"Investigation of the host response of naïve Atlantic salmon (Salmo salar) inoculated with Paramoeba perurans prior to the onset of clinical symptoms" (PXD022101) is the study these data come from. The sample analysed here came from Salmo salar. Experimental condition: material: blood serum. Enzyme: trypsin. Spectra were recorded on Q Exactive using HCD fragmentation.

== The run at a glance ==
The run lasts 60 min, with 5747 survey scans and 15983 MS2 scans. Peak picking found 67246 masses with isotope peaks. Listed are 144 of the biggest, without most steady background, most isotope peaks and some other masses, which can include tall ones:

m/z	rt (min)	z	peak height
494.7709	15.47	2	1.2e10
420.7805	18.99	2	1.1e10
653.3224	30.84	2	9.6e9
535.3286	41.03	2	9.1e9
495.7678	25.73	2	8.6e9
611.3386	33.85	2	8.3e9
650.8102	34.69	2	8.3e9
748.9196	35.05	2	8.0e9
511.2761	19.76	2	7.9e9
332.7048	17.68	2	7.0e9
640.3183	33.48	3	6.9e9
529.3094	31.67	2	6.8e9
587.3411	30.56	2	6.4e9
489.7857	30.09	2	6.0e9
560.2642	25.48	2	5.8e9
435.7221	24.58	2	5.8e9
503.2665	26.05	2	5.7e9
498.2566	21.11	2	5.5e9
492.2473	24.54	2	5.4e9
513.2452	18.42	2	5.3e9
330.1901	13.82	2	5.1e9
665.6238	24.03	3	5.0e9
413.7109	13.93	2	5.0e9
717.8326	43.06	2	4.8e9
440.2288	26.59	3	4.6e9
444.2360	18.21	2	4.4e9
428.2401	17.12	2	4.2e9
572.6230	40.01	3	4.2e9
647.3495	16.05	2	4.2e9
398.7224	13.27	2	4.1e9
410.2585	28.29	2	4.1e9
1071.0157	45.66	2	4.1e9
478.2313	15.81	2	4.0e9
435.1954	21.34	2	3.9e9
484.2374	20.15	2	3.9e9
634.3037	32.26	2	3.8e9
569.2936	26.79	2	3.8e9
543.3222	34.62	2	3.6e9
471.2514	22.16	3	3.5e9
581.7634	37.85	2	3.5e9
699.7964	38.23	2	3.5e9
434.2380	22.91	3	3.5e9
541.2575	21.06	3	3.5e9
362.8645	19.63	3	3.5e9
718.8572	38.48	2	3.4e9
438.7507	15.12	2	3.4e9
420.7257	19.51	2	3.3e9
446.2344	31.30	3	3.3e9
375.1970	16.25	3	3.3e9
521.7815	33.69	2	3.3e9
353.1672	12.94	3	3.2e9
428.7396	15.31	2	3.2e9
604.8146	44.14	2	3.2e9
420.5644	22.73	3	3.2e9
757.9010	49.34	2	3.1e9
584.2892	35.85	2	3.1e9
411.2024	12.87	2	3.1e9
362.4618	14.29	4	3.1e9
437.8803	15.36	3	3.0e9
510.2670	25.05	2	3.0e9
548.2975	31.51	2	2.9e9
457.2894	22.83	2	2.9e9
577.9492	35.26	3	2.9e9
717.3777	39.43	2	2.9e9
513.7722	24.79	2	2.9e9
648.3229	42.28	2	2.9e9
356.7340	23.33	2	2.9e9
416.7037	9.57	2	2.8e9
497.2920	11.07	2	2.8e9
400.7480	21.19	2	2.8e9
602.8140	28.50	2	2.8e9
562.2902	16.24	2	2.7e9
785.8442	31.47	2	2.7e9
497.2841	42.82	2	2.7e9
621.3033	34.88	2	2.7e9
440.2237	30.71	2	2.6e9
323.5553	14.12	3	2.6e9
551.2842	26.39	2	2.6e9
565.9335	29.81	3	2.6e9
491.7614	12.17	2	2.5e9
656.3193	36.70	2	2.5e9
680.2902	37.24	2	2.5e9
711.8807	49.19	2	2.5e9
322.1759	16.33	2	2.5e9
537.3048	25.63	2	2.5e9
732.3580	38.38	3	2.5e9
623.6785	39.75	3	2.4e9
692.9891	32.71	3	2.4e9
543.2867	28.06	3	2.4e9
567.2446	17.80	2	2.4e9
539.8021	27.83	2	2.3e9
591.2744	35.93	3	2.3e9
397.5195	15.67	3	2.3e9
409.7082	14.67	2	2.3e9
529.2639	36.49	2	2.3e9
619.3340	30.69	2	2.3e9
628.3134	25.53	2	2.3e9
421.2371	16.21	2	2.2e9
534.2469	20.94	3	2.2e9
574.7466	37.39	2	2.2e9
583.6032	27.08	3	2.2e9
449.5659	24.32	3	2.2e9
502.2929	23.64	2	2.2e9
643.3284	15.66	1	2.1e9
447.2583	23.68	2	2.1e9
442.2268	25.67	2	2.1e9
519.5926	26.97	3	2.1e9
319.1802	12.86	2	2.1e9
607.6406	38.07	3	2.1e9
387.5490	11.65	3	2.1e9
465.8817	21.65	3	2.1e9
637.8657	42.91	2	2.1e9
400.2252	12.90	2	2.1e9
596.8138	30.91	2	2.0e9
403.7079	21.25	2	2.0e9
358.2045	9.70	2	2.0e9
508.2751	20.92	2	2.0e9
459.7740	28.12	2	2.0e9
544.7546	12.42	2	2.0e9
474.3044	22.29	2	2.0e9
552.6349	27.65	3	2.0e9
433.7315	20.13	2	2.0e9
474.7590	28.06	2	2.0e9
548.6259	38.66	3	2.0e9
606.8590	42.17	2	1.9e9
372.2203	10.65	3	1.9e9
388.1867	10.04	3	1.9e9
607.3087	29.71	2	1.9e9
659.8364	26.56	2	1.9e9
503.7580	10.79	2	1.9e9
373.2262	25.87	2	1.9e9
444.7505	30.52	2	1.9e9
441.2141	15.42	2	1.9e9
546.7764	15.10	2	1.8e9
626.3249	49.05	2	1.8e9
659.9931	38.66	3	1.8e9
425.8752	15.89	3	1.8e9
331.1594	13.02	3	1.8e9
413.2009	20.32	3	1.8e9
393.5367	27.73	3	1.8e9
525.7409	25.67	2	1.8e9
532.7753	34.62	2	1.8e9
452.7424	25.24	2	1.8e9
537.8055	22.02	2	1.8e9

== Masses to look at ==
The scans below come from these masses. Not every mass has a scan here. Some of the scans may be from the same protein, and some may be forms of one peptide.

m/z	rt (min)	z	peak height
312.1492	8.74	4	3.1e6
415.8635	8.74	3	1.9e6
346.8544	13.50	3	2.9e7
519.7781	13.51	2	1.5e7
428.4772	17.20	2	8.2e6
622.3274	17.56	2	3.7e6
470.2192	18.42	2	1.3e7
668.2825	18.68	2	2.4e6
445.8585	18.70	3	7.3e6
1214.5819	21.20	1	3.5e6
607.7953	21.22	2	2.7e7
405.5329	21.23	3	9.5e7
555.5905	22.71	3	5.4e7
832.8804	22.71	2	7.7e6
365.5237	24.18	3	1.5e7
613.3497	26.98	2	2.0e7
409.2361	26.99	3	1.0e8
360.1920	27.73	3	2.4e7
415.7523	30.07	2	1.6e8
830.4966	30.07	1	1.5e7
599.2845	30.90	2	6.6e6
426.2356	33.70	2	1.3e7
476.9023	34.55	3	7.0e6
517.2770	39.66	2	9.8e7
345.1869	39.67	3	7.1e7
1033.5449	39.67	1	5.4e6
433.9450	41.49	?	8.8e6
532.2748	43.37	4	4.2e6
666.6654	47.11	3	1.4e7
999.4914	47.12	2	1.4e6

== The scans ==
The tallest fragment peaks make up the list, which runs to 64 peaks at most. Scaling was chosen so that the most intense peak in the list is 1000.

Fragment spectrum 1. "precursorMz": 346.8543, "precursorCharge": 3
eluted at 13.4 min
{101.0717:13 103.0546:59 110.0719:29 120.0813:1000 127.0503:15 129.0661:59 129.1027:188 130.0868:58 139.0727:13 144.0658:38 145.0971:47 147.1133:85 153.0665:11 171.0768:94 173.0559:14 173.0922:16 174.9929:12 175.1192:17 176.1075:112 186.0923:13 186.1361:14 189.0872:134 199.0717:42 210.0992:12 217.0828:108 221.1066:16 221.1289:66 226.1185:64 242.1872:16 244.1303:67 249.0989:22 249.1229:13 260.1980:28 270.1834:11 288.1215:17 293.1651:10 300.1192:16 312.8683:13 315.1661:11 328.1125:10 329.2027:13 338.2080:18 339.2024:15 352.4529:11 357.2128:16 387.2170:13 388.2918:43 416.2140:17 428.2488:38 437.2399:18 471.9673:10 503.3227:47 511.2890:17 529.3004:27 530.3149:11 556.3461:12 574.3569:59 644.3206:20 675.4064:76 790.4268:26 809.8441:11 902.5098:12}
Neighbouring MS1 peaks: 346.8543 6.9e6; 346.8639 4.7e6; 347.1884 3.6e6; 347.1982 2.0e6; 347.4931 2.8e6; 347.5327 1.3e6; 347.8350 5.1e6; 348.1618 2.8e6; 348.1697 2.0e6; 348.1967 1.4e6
ID: FTDTADKIK
Probability: 0.99
Fragment assignments: 120.0813 is imm F; 129.1027 is y1-H2O+; 130.0868 is y1-NH3+; 145.0971 is internal TA-CO; 147.1133 is y1+; 173.0922 is internal TA; 186.1361 is y3-NH3++; 189.0872 is internal TD-CO; 199.0717 is internal TD-H2O; 217.0828 is internal TD; 221.1289 is a2+; 242.1872 is y2-H2O+; 244.1303 is internal DK; 249.1229 is b2+; 260.1980 is y2+; 288.1215 is internal DTA; 315.1661 is internal ADK; 329.2027 is y6-H2O++; 338.2080 is y6++; 357.2128 is internal DKI; 388.2918 is y3+; 416.2140 is internal TADK; 428.2488 is internal ADKI; 437.2399 is y8-H2O++; 503.3227 is y4+; 556.3461 is y5-H2O+; 574.3569 is y5+; 675.4064 is y6+; 790.4268 is y7+

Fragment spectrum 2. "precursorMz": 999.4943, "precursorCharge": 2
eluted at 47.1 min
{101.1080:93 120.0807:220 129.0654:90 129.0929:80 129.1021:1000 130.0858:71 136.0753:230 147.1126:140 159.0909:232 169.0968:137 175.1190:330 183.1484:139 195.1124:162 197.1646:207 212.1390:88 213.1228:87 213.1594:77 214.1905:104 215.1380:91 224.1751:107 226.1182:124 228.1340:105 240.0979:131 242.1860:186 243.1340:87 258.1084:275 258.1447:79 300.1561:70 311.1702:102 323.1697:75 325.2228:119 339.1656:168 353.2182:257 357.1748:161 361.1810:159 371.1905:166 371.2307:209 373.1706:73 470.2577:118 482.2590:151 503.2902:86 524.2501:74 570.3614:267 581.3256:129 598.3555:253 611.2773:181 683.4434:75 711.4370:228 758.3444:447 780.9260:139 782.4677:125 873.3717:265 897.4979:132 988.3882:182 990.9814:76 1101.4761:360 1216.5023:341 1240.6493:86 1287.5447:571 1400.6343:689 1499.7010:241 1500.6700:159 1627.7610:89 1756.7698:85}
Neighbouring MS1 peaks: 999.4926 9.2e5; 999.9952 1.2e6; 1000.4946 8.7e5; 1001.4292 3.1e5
ID: KLEQVLADLDDFSYGER
Probability: 0.99
Fragment assignments: 101.1080 is a1+; 120.0807 is imm F; 136.0753 is imm Y; 175.1190 is y1+; 213.1594 is internal VL; 214.1905 is a2+; 215.1380 is internal LE-CO; 224.1751 is b2-H2O+; 228.1340 is internal QV; 240.0979 is internal EQ-H2O; 242.1860 is b2+; 243.1340 is internal LE; 258.1084 is internal EQ; 300.1561 is internal LAD; 339.1656 is internal EQV-H2O; 353.2182 is b3-H2O+; 357.1748 is internal EQV; 361.1810 is y3+; 371.1905 is internal LEQ; 371.2307 is b3+; 470.2577 is internal LEQV; 482.2590 is b4-NH3+; 524.2501 is y4+; 570.3614 is a5+; 581.3256 is b5-NH3+; 598.3555 is b5+; 611.2773 is y5+; 683.4434 is a6+; 711.4370 is b6+; 758.3444 is y6+; 782.4677 is b7+; 873.3717 is y7+; 897.4979 is b8+; 988.3882 is y8+; 990.9814 is precursor-NH3++; 1101.4761 is y9+; 1216.5023 is y10+; 1240.6493 is b11+; 1287.5447 is y11+; 1400.6343 is y12+; 1499.7010 is y13+; 1627.7610 is y14+; 1756.7698 is y15+

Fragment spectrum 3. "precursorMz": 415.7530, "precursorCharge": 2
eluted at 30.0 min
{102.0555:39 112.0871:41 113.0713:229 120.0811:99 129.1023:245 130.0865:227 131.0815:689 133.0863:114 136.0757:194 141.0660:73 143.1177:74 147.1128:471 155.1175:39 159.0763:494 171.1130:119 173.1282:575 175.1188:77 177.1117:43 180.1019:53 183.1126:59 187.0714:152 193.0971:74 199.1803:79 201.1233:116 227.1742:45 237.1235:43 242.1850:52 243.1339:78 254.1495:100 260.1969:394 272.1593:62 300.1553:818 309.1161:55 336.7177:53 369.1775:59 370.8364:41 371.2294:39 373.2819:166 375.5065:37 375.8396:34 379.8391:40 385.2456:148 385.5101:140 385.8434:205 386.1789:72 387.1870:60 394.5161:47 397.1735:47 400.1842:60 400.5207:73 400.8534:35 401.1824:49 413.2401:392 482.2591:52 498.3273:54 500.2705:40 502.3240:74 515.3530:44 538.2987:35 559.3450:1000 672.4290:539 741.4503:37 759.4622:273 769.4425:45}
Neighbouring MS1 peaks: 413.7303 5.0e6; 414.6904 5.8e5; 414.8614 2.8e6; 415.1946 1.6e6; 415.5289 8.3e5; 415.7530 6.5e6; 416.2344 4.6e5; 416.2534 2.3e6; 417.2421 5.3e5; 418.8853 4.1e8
ID: ASLGELIK
Probability: 0.99
Fragment assignments: 102.0555 is imm E; 129.1023 is y1-H2O+; 130.0865 is y1-NH3+; 131.0815 is a2+; 141.0660 is b2-H2O+; 143.1177 is internal LG-CO; 147.1128 is y1+; 159.0763 is b2+; 171.1130 is internal LG; 173.1282 is internal SL-CO; 183.1126 is internal SL-H2O; 187.0714 is internal GE; 199.1803 is internal LI-CO; 201.1233 is internal SL; 227.1742 is internal LI; 242.1850 is y2-H2O+; 243.1339 is internal EL; 254.1495 is b3-H2O+; 260.1969 is y2+; 272.1593 is b3+; 300.1553 is internal LGE; 336.7177 is y6++; 371.2294 is y7-H2O++; 373.2819 is y3+; 387.1870 is internal SLGE; 413.2401 is internal LGEL; 502.3240 is y4+; 559.3450 is y5+; 672.4290 is y6+; 741.4503 is y7-H2O+; 759.4622 is y7+

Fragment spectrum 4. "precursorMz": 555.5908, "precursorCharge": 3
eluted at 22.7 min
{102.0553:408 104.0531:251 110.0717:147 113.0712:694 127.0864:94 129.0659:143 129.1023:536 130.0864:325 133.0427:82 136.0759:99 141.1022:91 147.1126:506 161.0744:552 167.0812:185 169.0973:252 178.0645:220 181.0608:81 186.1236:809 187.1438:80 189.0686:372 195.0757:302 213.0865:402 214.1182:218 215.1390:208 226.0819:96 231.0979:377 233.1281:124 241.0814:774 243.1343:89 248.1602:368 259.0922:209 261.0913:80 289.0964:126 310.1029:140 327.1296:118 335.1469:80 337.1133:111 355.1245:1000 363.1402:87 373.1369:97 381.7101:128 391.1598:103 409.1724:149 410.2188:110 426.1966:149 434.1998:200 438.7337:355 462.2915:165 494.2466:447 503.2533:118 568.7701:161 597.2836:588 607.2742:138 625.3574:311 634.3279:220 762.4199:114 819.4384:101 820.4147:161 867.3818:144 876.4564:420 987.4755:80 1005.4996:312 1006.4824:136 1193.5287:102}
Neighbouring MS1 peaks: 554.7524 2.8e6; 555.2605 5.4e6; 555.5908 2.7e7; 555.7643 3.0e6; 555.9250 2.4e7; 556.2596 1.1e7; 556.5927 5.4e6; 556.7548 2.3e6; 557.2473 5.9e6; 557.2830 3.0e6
ID: EENVGMEGGHYTLTK
Probability: 0.99
Fragment assignments: 102.0553 is a1+; 104.0531 is imm M; 110.0717 is imm H; 129.1023 is y1-H2O+; 130.0864 is y1-NH3+; 136.0759 is imm Y; 147.1126 is y1+; 161.0744 is internal GM-CO; 186.1236 is internal NV-CO; 187.1438 is internal TL-CO; 189.0686 is internal GM; 214.1182 is internal NV; 215.1390 is internal TL; 231.0979 is a2+; 241.0814 is b2-H2O+; 248.1602 is y2+; 259.0922 is b2+; 261.0913 is internal ME; 355.1245 is b3-H2O+; 373.1369 is b3+; 381.7101 is y6++; 410.2188 is y7++; 438.7337 is y8++; 462.2915 is y4+; 494.2466 is y9-H2O++; 503.2533 is y9++; 568.7701 is y10++; 597.2836 is y11++; 625.3574 is y5+; 762.4199 is y6+; 819.4384 is y7+; 876.4564 is y8+; 1005.4996 is y9+

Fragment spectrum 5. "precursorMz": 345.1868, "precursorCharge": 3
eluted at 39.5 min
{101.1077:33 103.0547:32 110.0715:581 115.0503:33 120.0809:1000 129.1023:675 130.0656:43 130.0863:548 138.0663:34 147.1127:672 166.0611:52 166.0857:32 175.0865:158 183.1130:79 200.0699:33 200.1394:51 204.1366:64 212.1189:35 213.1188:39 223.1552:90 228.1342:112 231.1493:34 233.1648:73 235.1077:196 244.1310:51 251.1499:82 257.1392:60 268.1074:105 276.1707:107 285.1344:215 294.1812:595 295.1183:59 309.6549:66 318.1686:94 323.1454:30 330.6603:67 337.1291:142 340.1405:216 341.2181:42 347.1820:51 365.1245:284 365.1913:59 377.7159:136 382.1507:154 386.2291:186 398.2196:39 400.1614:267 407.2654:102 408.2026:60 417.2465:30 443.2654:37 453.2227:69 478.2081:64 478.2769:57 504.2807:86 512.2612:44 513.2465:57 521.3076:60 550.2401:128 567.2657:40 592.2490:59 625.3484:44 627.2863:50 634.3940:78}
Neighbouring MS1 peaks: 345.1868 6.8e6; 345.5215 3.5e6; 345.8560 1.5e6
ID: DFHINLFK
Probability: 0.99
Fragment assignments: 101.1077 is imm K; 110.0715 is imm H; 120.0809 is imm F; 129.1023 is y1-H2O+; 130.0863 is y1-NH3+; 147.1127 is y1+; 200.1394 is internal IN-CO; 204.1366 is y3++; 223.1552 is internal HI-CO; 228.1342 is internal IN; 235.1077 is a2+; 251.1499 is internal HI; 257.1392 is internal FH-CO; 276.1707 is y2-H2O+; 285.1344 is internal FH; 294.1812 is y2+; 341.2181 is internal INL; 365.1913 is internal HIN; 377.7159 is y6-NH3++; 382.1507 is b3-H2O+; 386.2291 is y6++; 398.2196 is internal FHI; 400.1614 is b3+; 407.2654 is y3+; 478.2769 is internal HINL; 504.2807 is y4-NH3+; 512.2612 is internal FHIN; 513.2465 is b4+; 521.3076 is y4+; 627.2863 is b5+; 634.3940 is y5+

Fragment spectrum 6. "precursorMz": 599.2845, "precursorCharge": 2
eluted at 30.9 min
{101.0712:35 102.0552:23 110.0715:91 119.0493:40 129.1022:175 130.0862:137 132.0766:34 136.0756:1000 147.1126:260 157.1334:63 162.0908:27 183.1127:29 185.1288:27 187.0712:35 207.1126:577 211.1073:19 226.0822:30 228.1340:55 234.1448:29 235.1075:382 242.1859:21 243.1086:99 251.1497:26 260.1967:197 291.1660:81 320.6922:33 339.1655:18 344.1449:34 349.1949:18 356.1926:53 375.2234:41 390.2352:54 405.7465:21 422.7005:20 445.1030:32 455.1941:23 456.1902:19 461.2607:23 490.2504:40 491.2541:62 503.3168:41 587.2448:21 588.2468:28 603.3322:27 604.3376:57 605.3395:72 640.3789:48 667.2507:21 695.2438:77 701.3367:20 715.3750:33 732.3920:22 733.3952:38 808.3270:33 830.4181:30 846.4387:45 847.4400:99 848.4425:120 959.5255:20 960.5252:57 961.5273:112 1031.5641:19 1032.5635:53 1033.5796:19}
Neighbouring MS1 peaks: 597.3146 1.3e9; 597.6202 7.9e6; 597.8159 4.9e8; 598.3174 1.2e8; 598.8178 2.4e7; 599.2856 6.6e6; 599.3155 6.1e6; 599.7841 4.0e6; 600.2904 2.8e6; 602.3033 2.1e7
ID: C[+39.9949]DEGLHLVGSK
Probability: 0.70
Other possibilities: something unlisted 0.30
Fragment assignments: 102.0552 is imm E; 110.0715 is imm H; 129.1022 is y1-H2O+; 130.0862 is y1-NH3+; 147.1126 is y1+; 234.1448 is y2+; 291.1660 is y3+; 320.6922 is y6++; 390.2352 is y4+; 405.7465 is y8++; 445.1030 is b4+; 461.2607 is y9-H2O++; 503.3168 is y5+; 640.3789 is y6+; 667.2507 is a6+; 695.2438 is b6+; 808.3270 is b7+

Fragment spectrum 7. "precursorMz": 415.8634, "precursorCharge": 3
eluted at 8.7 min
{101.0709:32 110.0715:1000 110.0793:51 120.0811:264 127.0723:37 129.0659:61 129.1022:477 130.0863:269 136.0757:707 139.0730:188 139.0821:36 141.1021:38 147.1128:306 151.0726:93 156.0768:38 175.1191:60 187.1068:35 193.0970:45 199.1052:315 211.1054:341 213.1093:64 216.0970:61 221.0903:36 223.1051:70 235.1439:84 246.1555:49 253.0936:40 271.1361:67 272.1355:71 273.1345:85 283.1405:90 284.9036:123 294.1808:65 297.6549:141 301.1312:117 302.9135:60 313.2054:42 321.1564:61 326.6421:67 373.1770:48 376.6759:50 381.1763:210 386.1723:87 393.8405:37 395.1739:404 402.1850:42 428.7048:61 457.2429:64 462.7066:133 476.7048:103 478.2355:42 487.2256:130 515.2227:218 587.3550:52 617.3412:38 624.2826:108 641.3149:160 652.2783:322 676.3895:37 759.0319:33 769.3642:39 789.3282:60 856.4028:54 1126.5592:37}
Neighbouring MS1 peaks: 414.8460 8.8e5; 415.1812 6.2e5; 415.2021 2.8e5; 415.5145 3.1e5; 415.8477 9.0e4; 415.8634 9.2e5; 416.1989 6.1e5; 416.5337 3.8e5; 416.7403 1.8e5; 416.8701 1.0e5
ID: RDNEHHYFK
Probability: 0.99
Fragment assignments: 110.0715 is imm H; 120.0811 is imm F; 129.1022 is y1-H2O+; 130.0863 is y1-NH3+; 136.0757 is imm Y; 139.0821 is y2-NH3++; 147.1128 is y1+; 272.1355 is b2+; 273.1345 is internal HY-CO; 294.1808 is y2+; 297.6549 is y4++; 301.1312 is internal HY; 326.6421 is b5++; 386.1723 is b3+; 395.1739 is b6++; 457.2429 is y3+; 476.7048 is b7++; 487.2256 is a4+; 515.2227 is b4+; 624.2826 is a5+; 652.2783 is b5+; 789.3282 is b6+

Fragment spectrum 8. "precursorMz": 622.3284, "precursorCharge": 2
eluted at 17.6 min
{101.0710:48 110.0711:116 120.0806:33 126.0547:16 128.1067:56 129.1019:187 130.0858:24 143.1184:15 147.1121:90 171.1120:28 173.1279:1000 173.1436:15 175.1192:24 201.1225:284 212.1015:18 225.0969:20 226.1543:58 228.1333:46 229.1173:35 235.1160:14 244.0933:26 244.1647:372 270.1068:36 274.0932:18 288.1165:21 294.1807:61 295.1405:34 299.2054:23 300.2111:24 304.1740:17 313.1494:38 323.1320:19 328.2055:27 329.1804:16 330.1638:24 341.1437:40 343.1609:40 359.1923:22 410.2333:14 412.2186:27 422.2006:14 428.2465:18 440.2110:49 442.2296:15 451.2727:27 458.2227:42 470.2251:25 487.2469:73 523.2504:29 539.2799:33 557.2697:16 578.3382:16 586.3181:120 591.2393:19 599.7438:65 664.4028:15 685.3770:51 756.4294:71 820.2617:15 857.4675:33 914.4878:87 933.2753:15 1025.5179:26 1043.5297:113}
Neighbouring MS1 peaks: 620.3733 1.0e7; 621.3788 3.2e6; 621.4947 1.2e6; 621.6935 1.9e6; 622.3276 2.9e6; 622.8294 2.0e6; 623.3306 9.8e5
ID: TVEGTAVVQDPK
Probability: 0.99
Fragment assignments: 101.0710 is imm Q; 129.1019 is y1-H2O+; 130.0858 is y1-NH3+; 143.1184 is internal AV-CO; 147.1121 is y1+; 171.1120 is internal AV; 173.1279 is a2+; 201.1225 is b2+; 226.1543 is y2-H2O+; 228.1333 is internal VQ; 229.1173 is internal VE; 244.0933 is internal QD; 244.1647 is y2+; 270.1068 is internal EGT-H2O; 288.1165 is internal EGT; 329.1804 is internal GTAV; 330.1638 is b3+; 341.1437 is internal QDP; 343.1609 is internal VQD; 359.1923 is y3+; 440.2110 is internal VQDP; 442.2296 is internal VVQD; 470.2251 is b5-H2O+; 487.2469 is y4+; 586.3181 is y5+; 685.3770 is y6+; 756.4294 is y7+; 857.4675 is y8+; 914.4878 is y9+; 1025.5179 is y10-H2O+; 1043.5297 is y10+

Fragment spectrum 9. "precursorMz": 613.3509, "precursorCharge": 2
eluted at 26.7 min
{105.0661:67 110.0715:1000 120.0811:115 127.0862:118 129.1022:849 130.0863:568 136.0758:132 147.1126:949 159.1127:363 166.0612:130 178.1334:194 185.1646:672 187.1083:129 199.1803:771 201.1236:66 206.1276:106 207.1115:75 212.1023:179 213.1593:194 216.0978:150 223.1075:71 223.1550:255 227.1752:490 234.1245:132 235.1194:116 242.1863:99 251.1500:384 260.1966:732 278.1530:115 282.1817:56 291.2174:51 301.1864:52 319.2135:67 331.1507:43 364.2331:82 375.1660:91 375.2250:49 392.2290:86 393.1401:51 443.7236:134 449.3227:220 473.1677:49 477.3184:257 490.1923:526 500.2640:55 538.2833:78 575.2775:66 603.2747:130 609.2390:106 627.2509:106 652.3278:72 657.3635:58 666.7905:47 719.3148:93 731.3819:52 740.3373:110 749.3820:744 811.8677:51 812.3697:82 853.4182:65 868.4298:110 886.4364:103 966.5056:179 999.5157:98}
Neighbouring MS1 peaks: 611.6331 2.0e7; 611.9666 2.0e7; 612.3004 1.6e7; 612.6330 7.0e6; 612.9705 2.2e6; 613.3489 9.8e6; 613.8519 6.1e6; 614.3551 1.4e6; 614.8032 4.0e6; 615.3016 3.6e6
ID: LILHPNYDIK
Probability: 0.99
Fragment assignments: 110.0715 is imm H; 129.1022 is y1-H2O+; 130.0863 is y1-NH3+; 136.0758 is imm Y; 147.1126 is y1+; 199.1803 is a2+; 212.1023 is internal PN; 223.1550 is internal LH-CO; 227.1752 is b2+; 235.1194 is internal HP; 242.1863 is y2-H2O+; 251.1500 is internal LH; 260.1966 is y2+; 364.2331 is internal ILH; 375.1660 is internal PNY; 375.2250 is y3+; 393.1401 is internal NYD; 443.7236 is y7++; 449.3227 is a4+; 477.3184 is b4+; 490.1923 is internal PNYD; 500.2640 is y8++; 538.2833 is y4+; 603.2747 is internal PNYDI; 652.3278 is y5+; 731.3819 is y6-H2O+; 749.3820 is y6+; 868.4298 is y7-H2O+; 886.4364 is y7+; 966.5056 is b8+; 999.5157 is y8+

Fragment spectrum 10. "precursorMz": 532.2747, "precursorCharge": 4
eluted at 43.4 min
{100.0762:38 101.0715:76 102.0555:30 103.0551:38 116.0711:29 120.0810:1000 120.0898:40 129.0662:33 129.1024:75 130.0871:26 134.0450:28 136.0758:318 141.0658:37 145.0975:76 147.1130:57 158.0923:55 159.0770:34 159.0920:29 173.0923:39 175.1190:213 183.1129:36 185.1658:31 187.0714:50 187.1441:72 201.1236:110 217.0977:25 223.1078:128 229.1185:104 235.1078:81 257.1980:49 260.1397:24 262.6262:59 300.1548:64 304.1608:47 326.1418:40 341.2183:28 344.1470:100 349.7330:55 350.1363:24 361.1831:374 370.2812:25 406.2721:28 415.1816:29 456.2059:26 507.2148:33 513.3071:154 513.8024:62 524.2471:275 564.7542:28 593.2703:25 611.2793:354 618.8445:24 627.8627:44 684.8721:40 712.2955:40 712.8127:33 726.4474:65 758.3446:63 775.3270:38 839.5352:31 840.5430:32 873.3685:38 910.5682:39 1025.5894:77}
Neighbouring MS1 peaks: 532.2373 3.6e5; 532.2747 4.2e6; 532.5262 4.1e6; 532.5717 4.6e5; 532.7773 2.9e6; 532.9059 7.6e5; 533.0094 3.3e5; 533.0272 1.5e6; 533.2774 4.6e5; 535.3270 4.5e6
Relative to scan 2, the neutral mass is about 128.10 Da heavier. Shared peaks include that scan's y1+, y3+, y4+, y5+, y6+ and y7+. Shifted by that mass: that scan's b2+ to 370.2812 (b3+ here), b5+ to 726.4474 (b6+ here), b6+ to 839.5352 (b7+ here), b7+ to 910.5682 (b8+ here), b8+ to 1025.5894 (b9+ here).
ID: KKLEQVLADLDDFSYGER
Probability: 0.99
Fragment assignments: 101.0715 is imm Q; 102.0555 is imm E; 120.0810 is imm F; 129.1024 is b2++; 136.0758 is imm Y; 158.0923 is y1-NH3+; 159.0770 is internal AD-CO; 175.1190 is y1+; 187.0714 is internal AD; 201.1236 is internal DL-CO; 217.0977 is internal FS-H2O; 229.1185 is internal DL; 235.1078 is internal FS; 257.1980 is b2+; 262.6262 is y4++; 300.1548 is internal LAD; 304.1608 is y2+; 341.2183 is internal QVL; 344.1470 is internal DLD; 350.1363 is internal DFS; 361.1831 is y3+; 370.2812 is b3+; 415.1816 is internal ADLD; 507.2148 is y4-NH3+; 513.3071 is b9++; 524.2471 is y4+; 593.2703 is y5-H2O+; 611.2793 is y5+; 618.8445 is b11-NH3++; 684.8721 is b12++; 726.4474 is b6+; 758.3446 is y6+; 839.5352 is b7+; 840.5430 is b7+ M+1; 873.3685 is y7+; 910.5682 is b8+; 1025.5894 is b9+

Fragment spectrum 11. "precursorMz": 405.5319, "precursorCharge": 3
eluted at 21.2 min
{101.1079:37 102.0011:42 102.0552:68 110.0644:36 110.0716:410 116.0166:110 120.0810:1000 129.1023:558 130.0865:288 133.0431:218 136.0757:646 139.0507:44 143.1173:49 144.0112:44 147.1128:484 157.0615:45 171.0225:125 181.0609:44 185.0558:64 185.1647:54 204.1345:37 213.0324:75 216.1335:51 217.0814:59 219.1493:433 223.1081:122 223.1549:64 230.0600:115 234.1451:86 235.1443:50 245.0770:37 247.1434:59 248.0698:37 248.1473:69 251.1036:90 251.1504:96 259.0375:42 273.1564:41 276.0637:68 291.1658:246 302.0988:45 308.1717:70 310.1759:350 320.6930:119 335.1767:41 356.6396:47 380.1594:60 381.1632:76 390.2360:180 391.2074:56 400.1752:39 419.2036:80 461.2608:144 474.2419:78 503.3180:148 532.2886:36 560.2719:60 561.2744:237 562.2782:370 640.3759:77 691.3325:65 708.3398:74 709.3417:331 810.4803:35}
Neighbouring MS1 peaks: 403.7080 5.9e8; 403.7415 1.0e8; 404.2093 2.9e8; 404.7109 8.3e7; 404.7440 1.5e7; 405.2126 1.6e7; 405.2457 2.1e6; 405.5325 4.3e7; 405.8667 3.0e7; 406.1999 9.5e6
ID: C[+57.0215]DEGLHLVGSK
Probability: 0.99
Fragment assignments: 101.1079 is imm K; 102.0552 is imm E; 110.0716 is imm H; 129.1023 is y1-H2O+; 130.0865 is y1-NH3+; 133.0431 is a1+; 147.1128 is y1+; 216.1335 is y2-H2O+; 234.1451 is y2+; 248.0698 is a2+; 273.1564 is y3-H2O+; 276.0637 is b2+; 291.1658 is y3+; 302.0988 is internal DEG; 308.1717 is internal GLH; 320.6930 is y6++; 356.6396 is b6++; 390.2360 is y4+; 461.2608 is y9-H2O++; 503.3180 is y5+; 640.3759 is y6+; 810.4803 is y8+

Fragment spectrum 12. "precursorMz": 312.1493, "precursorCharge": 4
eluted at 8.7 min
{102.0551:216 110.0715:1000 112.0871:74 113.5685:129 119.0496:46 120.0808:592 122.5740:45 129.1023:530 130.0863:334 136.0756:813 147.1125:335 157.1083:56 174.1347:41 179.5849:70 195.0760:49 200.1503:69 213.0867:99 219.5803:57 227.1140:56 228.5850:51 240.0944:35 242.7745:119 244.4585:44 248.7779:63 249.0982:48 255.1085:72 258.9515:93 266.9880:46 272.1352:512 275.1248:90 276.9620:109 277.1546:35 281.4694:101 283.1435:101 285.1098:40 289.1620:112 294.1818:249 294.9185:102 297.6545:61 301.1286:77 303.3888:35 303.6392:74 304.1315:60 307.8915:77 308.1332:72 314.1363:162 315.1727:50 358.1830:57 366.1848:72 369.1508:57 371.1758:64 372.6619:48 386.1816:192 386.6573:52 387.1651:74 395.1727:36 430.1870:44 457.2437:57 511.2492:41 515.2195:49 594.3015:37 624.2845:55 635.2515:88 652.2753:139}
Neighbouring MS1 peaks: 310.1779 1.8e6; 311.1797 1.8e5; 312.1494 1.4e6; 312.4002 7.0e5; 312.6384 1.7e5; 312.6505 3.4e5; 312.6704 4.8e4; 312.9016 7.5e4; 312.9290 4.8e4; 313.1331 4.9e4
The same neutral mass as scan 7, at another charge and at about the same time. Shared peaks include scan 7's b3+, b4+, b5+, b6++, y1+, y2+, y3+ and y4++.
ID: RDNEHHYFK
Probability: 0.99
Fragment assignments: 102.0551 is imm E; 110.0715 is imm H; 112.0871 is imm R-NH3; 120.0808 is imm F; 129.1023 is y1-H2O+; 130.0863 is y1-NH3+; 136.0756 is imm Y; 147.1125 is y1+; 244.4585 is y5+++; 255.1085 is b2-NH3+; 272.1352 is b2+; 275.1248 is internal HH; 277.1546 is y2-NH3+; 294.1818 is y2+; 297.6545 is y4++; 301.1286 is internal HY; 307.8915 is precursor-NH3++++; 358.1830 is a3+; 366.1848 is y5++; 369.1508 is b3-NH3+; 386.1816 is b3+; 386.6573 is b6-NH3++; 395.1727 is b6++; 457.2437 is y3+; 515.2195 is b4+; 594.3015 is y4+; 624.2845 is a5+; 635.2515 is b5-NH3+; 652.2753 is b5+

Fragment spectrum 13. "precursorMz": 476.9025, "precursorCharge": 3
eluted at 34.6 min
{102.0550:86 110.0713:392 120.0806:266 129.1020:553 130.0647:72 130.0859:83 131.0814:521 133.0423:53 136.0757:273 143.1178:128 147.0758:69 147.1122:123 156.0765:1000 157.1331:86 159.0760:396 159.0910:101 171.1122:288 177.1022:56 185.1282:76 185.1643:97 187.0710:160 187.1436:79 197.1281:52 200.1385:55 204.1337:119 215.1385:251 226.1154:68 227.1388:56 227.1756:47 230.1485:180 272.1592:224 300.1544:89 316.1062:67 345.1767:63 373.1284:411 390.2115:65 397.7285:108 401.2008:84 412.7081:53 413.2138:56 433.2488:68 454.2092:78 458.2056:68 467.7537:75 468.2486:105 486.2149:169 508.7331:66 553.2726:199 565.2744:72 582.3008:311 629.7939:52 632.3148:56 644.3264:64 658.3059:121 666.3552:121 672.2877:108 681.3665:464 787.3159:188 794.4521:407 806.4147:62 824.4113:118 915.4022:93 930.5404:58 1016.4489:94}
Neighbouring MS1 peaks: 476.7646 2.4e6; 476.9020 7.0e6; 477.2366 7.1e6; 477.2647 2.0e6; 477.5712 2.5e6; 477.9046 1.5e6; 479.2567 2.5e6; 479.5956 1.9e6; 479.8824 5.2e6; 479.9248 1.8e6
ID: LGEITKDWLGC[+57.0215]H
Probability: 0.99
Fragment assignments: 102.0550 is imm E; 110.0713 is imm H; 133.0423 is imm C(cam); 143.1178 is a2+; 156.0765 is y1+; 159.0910 is imm W; 171.1122 is b2+; 187.0710 is y3++; 272.1592 is a3+; 300.1544 is b3+; 316.1062 is y2+; 345.1767 is internal TKD; 373.1284 is y3+; 401.2008 is internal GEIT; 458.2056 is y7++; 486.2149 is y4+; 508.7331 is y8++; 565.2744 is y9++; 629.7939 is y10++; 658.3059 is y11++; 672.2877 is y5+; 787.3159 is y6+; 915.4022 is y7+; 1016.4489 is y8+

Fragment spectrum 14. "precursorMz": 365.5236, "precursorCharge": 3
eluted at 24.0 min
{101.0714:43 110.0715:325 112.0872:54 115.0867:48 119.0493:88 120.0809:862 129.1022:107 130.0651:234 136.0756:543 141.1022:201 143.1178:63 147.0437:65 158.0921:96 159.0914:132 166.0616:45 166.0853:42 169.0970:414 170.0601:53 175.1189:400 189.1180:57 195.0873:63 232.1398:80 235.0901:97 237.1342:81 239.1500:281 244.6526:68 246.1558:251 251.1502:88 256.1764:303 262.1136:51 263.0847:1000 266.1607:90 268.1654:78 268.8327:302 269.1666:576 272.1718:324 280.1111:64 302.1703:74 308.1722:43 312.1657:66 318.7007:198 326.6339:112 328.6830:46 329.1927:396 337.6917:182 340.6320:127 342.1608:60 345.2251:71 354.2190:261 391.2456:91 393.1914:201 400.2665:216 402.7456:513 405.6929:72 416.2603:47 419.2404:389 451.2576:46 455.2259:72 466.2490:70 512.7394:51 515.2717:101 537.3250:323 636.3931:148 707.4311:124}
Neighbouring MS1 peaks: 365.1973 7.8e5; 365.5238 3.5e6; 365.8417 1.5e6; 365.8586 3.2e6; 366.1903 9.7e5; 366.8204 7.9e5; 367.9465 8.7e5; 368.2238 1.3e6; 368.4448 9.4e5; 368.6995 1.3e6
ID: VRYPWM[+15.9949]AR
Probability: 0.99
Fragment assignments: 112.0872 is imm R-NH3; 120.0809 is b2-NH3++; 136.0756 is imm Y; 158.0921 is y1-NH3+; 159.0914 is imm W; 175.1189 is y1+; 239.1500 is b2-NH3+; 246.1558 is y2+; 256.1764 is b2+; 329.1927 is y3-CH4SO+; 391.2456 is a3+; 393.1914 is y3+; 419.2404 is b3+; 515.2717 is y4-CH4SO+

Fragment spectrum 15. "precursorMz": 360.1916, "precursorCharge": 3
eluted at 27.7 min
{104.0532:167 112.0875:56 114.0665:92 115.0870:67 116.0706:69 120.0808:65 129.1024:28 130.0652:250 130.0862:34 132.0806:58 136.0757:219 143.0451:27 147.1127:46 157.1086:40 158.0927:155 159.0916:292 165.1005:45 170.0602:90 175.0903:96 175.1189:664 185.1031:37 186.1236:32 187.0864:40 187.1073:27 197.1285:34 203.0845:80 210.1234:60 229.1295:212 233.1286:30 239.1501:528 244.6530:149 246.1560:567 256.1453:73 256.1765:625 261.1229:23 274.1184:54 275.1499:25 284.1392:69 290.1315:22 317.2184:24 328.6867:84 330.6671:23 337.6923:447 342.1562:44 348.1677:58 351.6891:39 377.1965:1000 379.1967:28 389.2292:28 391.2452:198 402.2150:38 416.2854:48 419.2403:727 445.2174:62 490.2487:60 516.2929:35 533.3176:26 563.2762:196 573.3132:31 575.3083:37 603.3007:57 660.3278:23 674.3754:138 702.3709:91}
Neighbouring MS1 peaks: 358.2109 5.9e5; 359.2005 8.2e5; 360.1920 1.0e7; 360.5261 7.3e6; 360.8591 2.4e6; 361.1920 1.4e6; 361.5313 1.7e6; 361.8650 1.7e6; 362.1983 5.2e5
Against scan 14, the neutral mass is about 16.00 Da lighter. The peaks in common include that scan's b2+, b3+, y1+ and y2+. Moved by the same mass: that scan's y3+ to 377.1965.
ID: VRYPWMAR
Probability: 0.99
Fragment assignments: 104.0532 is imm M; 112.0875 is imm R-NH3; 120.0808 is b2-NH3++; 136.0757 is imm Y; 157.1086 is y1-H2O+; 158.0927 is y1-NH3+; 159.0916 is imm W; 175.0903 is internal MA-CO; 175.1189 is y1+; 203.0845 is internal MA; 210.1234 is b3++; 229.1295 is y2-NH3+; 233.1286 is internal YP-CO; 239.1501 is b2-NH3+; 246.1560 is y2+; 256.1453 is internal PW-CO; 256.1765 is b2+; 261.1229 is internal YP; 284.1392 is internal PW; 330.6671 is y5++; 351.6891 is b5++; 377.1965 is y3+; 391.2452 is a3+; 402.2150 is b3-NH3+; 419.2403 is b3+; 490.2487 is y7++; 516.2929 is b4+; 563.2762 is y4+; 603.3007 is internal RYPW; 660.3278 is y5+; 674.3754 is a5+; 702.3709 is b5+

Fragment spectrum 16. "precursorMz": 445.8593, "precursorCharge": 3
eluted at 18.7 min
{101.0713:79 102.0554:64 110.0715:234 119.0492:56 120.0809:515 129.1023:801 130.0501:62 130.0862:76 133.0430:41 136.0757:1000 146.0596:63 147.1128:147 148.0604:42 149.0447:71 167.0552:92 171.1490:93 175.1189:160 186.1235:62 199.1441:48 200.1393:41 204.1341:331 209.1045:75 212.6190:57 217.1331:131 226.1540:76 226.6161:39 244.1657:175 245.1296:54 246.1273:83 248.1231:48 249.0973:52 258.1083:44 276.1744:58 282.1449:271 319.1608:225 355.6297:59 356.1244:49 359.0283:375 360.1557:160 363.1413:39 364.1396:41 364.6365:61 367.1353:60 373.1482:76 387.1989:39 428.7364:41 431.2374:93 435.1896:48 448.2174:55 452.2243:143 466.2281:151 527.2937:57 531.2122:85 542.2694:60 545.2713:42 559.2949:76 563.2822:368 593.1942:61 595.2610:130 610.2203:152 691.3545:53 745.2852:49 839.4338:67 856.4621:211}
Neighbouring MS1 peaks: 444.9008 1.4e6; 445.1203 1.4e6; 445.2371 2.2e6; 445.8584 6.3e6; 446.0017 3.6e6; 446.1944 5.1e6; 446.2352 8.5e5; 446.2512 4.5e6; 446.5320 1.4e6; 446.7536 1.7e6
ID: NEHGDGYPFDGK
Probability: 0.99
Fragment assignments: 102.0554 is imm E; 110.0715 is imm H; 120.0809 is imm F; 129.1023 is y1-H2O+; 130.0862 is y1-NH3+; 136.0757 is imm Y; 147.1128 is y1+; 186.1235 is y2-H2O+; 204.1341 is y2+; 217.1331 is internal PF-CO; 245.1296 is internal PF; 282.1449 is y5++; 319.1608 is y3+; 360.1557 is internal PFD; 363.1413 is b3-H2O+; 367.1353 is internal HGDG; 448.2174 is y4-H2O+; 466.2281 is y4+; 545.2713 is y5-H2O+; 563.2822 is y5+; 593.1942 is b6-NH3+; 610.2203 is b6+
Another precursor seems to contribute: DKAHVVFKPSLQQQR/4 at m/z 446.00, with 175.1189 is y1+; 431.2374 is y3+; 452.2243 is b4+; 559.2949 is y4+; 856.4621 is y7+

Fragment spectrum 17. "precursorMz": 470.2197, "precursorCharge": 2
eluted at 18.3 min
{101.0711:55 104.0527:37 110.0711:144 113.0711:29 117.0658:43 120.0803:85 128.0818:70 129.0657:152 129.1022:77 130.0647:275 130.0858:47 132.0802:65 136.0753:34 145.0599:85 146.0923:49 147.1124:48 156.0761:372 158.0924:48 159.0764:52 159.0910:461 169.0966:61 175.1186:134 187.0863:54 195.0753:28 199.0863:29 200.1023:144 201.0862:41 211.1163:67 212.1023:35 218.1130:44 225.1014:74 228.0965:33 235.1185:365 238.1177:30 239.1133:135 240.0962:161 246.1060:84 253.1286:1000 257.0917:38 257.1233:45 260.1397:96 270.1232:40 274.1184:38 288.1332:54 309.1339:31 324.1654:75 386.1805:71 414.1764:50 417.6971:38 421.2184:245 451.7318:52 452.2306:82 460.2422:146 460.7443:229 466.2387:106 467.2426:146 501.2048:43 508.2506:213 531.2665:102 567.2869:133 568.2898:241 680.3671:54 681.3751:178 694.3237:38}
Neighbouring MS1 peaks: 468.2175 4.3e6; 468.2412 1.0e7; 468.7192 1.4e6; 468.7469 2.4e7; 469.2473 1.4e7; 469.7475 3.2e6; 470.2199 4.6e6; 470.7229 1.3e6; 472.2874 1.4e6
ID: SGTWSPAPH
Probability: 0.99
Fragment assignments: 110.0711 is imm H; 117.0658 is a2+; 145.0599 is b2+; 156.0761 is y1+; 159.0764 is internal GT; 159.0910 is imm W; 169.0966 is internal PA; 211.1163 is y4++; 218.1130 is a3+; 228.0965 is b3-H2O+; 235.1185 is y2-H2O+; 246.1060 is b3+; 253.1286 is y2+; 260.1397 is internal TW-CO; 270.1232 is internal TW-H2O; 274.1184 is internal WS; 288.1332 is internal TW; 324.1654 is y3+; 414.1764 is b4-H2O+; 417.6971 is y8-H2O++; 421.2184 is y4+; 501.2048 is b5-H2O+; 508.2506 is y5+; 694.3237 is y6+

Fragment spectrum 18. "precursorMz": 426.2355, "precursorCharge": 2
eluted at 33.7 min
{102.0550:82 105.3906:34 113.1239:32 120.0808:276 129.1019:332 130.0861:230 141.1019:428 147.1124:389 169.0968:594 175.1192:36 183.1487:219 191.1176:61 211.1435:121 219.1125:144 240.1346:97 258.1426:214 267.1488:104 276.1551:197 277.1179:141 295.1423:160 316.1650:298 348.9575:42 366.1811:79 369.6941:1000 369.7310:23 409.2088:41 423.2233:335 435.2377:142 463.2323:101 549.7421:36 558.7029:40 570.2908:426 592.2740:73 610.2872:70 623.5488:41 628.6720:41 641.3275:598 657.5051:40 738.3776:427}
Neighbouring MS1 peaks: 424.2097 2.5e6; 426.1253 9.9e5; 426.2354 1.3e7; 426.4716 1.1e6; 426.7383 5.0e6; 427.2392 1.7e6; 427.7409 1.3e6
ID: LPAFFEK
Probability: 0.99
Fragment assignments: 102.0550 is imm E; 120.0808 is imm F; 129.1019 is y1-H2O+; 130.0861 is y1-NH3+; 141.1019 is internal PA-CO; 147.1124 is y1+; 169.0968 is internal PA; 183.1487 is a2+; 191.1176 is internal AF-CO; 211.1435 is b2+; 219.1125 is internal AF; 258.1426 is y2-H2O+; 267.1488 is internal FF-CO; 276.1551 is y2+; 277.1179 is internal FE; 295.1423 is internal FF; 316.1650 is internal PAF; 366.1811 is internal AFF; 369.6941 is y6++; 423.2233 is y3+; 463.2323 is internal PAFF; 570.2908 is y4+; 592.2740 is internal PAFFE; 641.3275 is y5+; 738.3776 is y6+

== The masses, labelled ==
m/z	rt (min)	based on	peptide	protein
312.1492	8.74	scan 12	RDNEHHYFK	C3/C5 convertase (A0A1S3RH23)
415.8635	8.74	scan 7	RDNEHHYFK	C3/C5 convertase (A0A1S3RH23)
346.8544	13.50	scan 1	FTDTADKIK	C3/C5 convertase (A0A1S3RH23)
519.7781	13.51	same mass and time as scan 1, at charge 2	FTDTADKIK	C3/C5 convertase (A0A1S3RH23)
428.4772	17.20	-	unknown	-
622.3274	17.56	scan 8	TVEGTAVVQDPK	Apolipoprotein D (A0A1S3QAT7)
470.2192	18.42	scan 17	SGTWSPAPH	C3/C5 convertase (A0A1S3RH23)
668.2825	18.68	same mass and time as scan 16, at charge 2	NEHGDGYPFDGK	72 kDa type IV collagenase (A0A1S3KVU5)
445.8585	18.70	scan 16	NEHGDGYPFDGK	72 kDa type IV collagenase (A0A1S3KVU5)
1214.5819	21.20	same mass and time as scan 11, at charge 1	C[+57.0215]DEGLHLVGSK	C3/C5 convertase (A0A1S3RH23)
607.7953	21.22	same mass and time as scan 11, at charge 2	C[+57.0215]DEGLHLVGSK	C3/C5 convertase (A0A1S3RH23)
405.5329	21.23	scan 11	C[+57.0215]DEGLHLVGSK	C3/C5 convertase (A0A1S3RH23)
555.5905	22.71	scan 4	EENVGMEGGHYTLTK	C3/C5 convertase (A0A1S3RH23)
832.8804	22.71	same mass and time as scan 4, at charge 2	EENVGMEGGHYTLTK	C3/C5 convertase (A0A1S3RH23)
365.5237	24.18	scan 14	VRYPWM[+15.9949]AR	C3/C5 convertase (A0A1S3RH23)
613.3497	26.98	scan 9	LILHPNYDIK	C3/C5 convertase (A0A1S3RH23)
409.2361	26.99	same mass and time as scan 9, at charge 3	LILHPNYDIK	C3/C5 convertase (A0A1S3RH23)
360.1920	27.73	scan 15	VRYPWMAR	C3/C5 convertase (A0A1S3RH23)
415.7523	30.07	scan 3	ASLGELIK	Triosephosphate isomerase (A0A1S3P5Q0)
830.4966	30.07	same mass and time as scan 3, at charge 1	ASLGELIK	Triosephosphate isomerase (A0A1S3P5Q0)
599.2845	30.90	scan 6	C[+39.9949]DEGLHLVGSK (uncertain)	C3/C5 convertase (A0A1S3RH23), if the peptide is right
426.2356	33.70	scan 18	LPAFFEK	Apolipoprotein D (A0A1S3QAT7)
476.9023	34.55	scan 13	LGEITKDWLGC[+57.0215]H	72 kDa type IV collagenase (A0A1S3KVU5)
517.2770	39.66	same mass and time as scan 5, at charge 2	DFHINLFK	C3/C5 convertase (A0A1S3RH23)
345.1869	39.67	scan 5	DFHINLFK	C3/C5 convertase (A0A1S3RH23)
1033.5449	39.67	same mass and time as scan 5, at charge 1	DFHINLFK	C3/C5 convertase (A0A1S3RH23)
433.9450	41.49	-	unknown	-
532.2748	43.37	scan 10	KKLEQVLADLDDFSYGER	C3/C5 convertase (A0A1S3RH23)
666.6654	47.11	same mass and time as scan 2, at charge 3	KLEQVLADLDDFSYGER	C3/C5 convertase (A0A1S3RH23)
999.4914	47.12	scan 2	KLEQVLADLDDFSYGER	C3/C5 convertase (A0A1S3RH23)

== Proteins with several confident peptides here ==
- Scans 1, 2, 4, 5, 7, 9, 10, 11, 12, 14, 15 and 17: 10 peptides of C3/C5 convertase (LOC106602980, A0A1S3RH23). These scans cover residues 32-46, 75-83, 186-196, 325-342, 438-446, 486-493, 525-533, 547-556 and 741-748 of its 772 residues. Scan 6 may belong here too.
- Scans 8 and 18: 2 peptides of Apolipoprotein D (LOC106590494, A0A1S3QAT7). These scans cover residues 48-54 and 84-95 of its 181 residues.
- Scans 13 and 16: 2 peptides of 72 kDa type IV collagenase (LOC106562416, A0A1S3KVU5). These scans cover residues 177-188 and 648-659 of its 659 residues.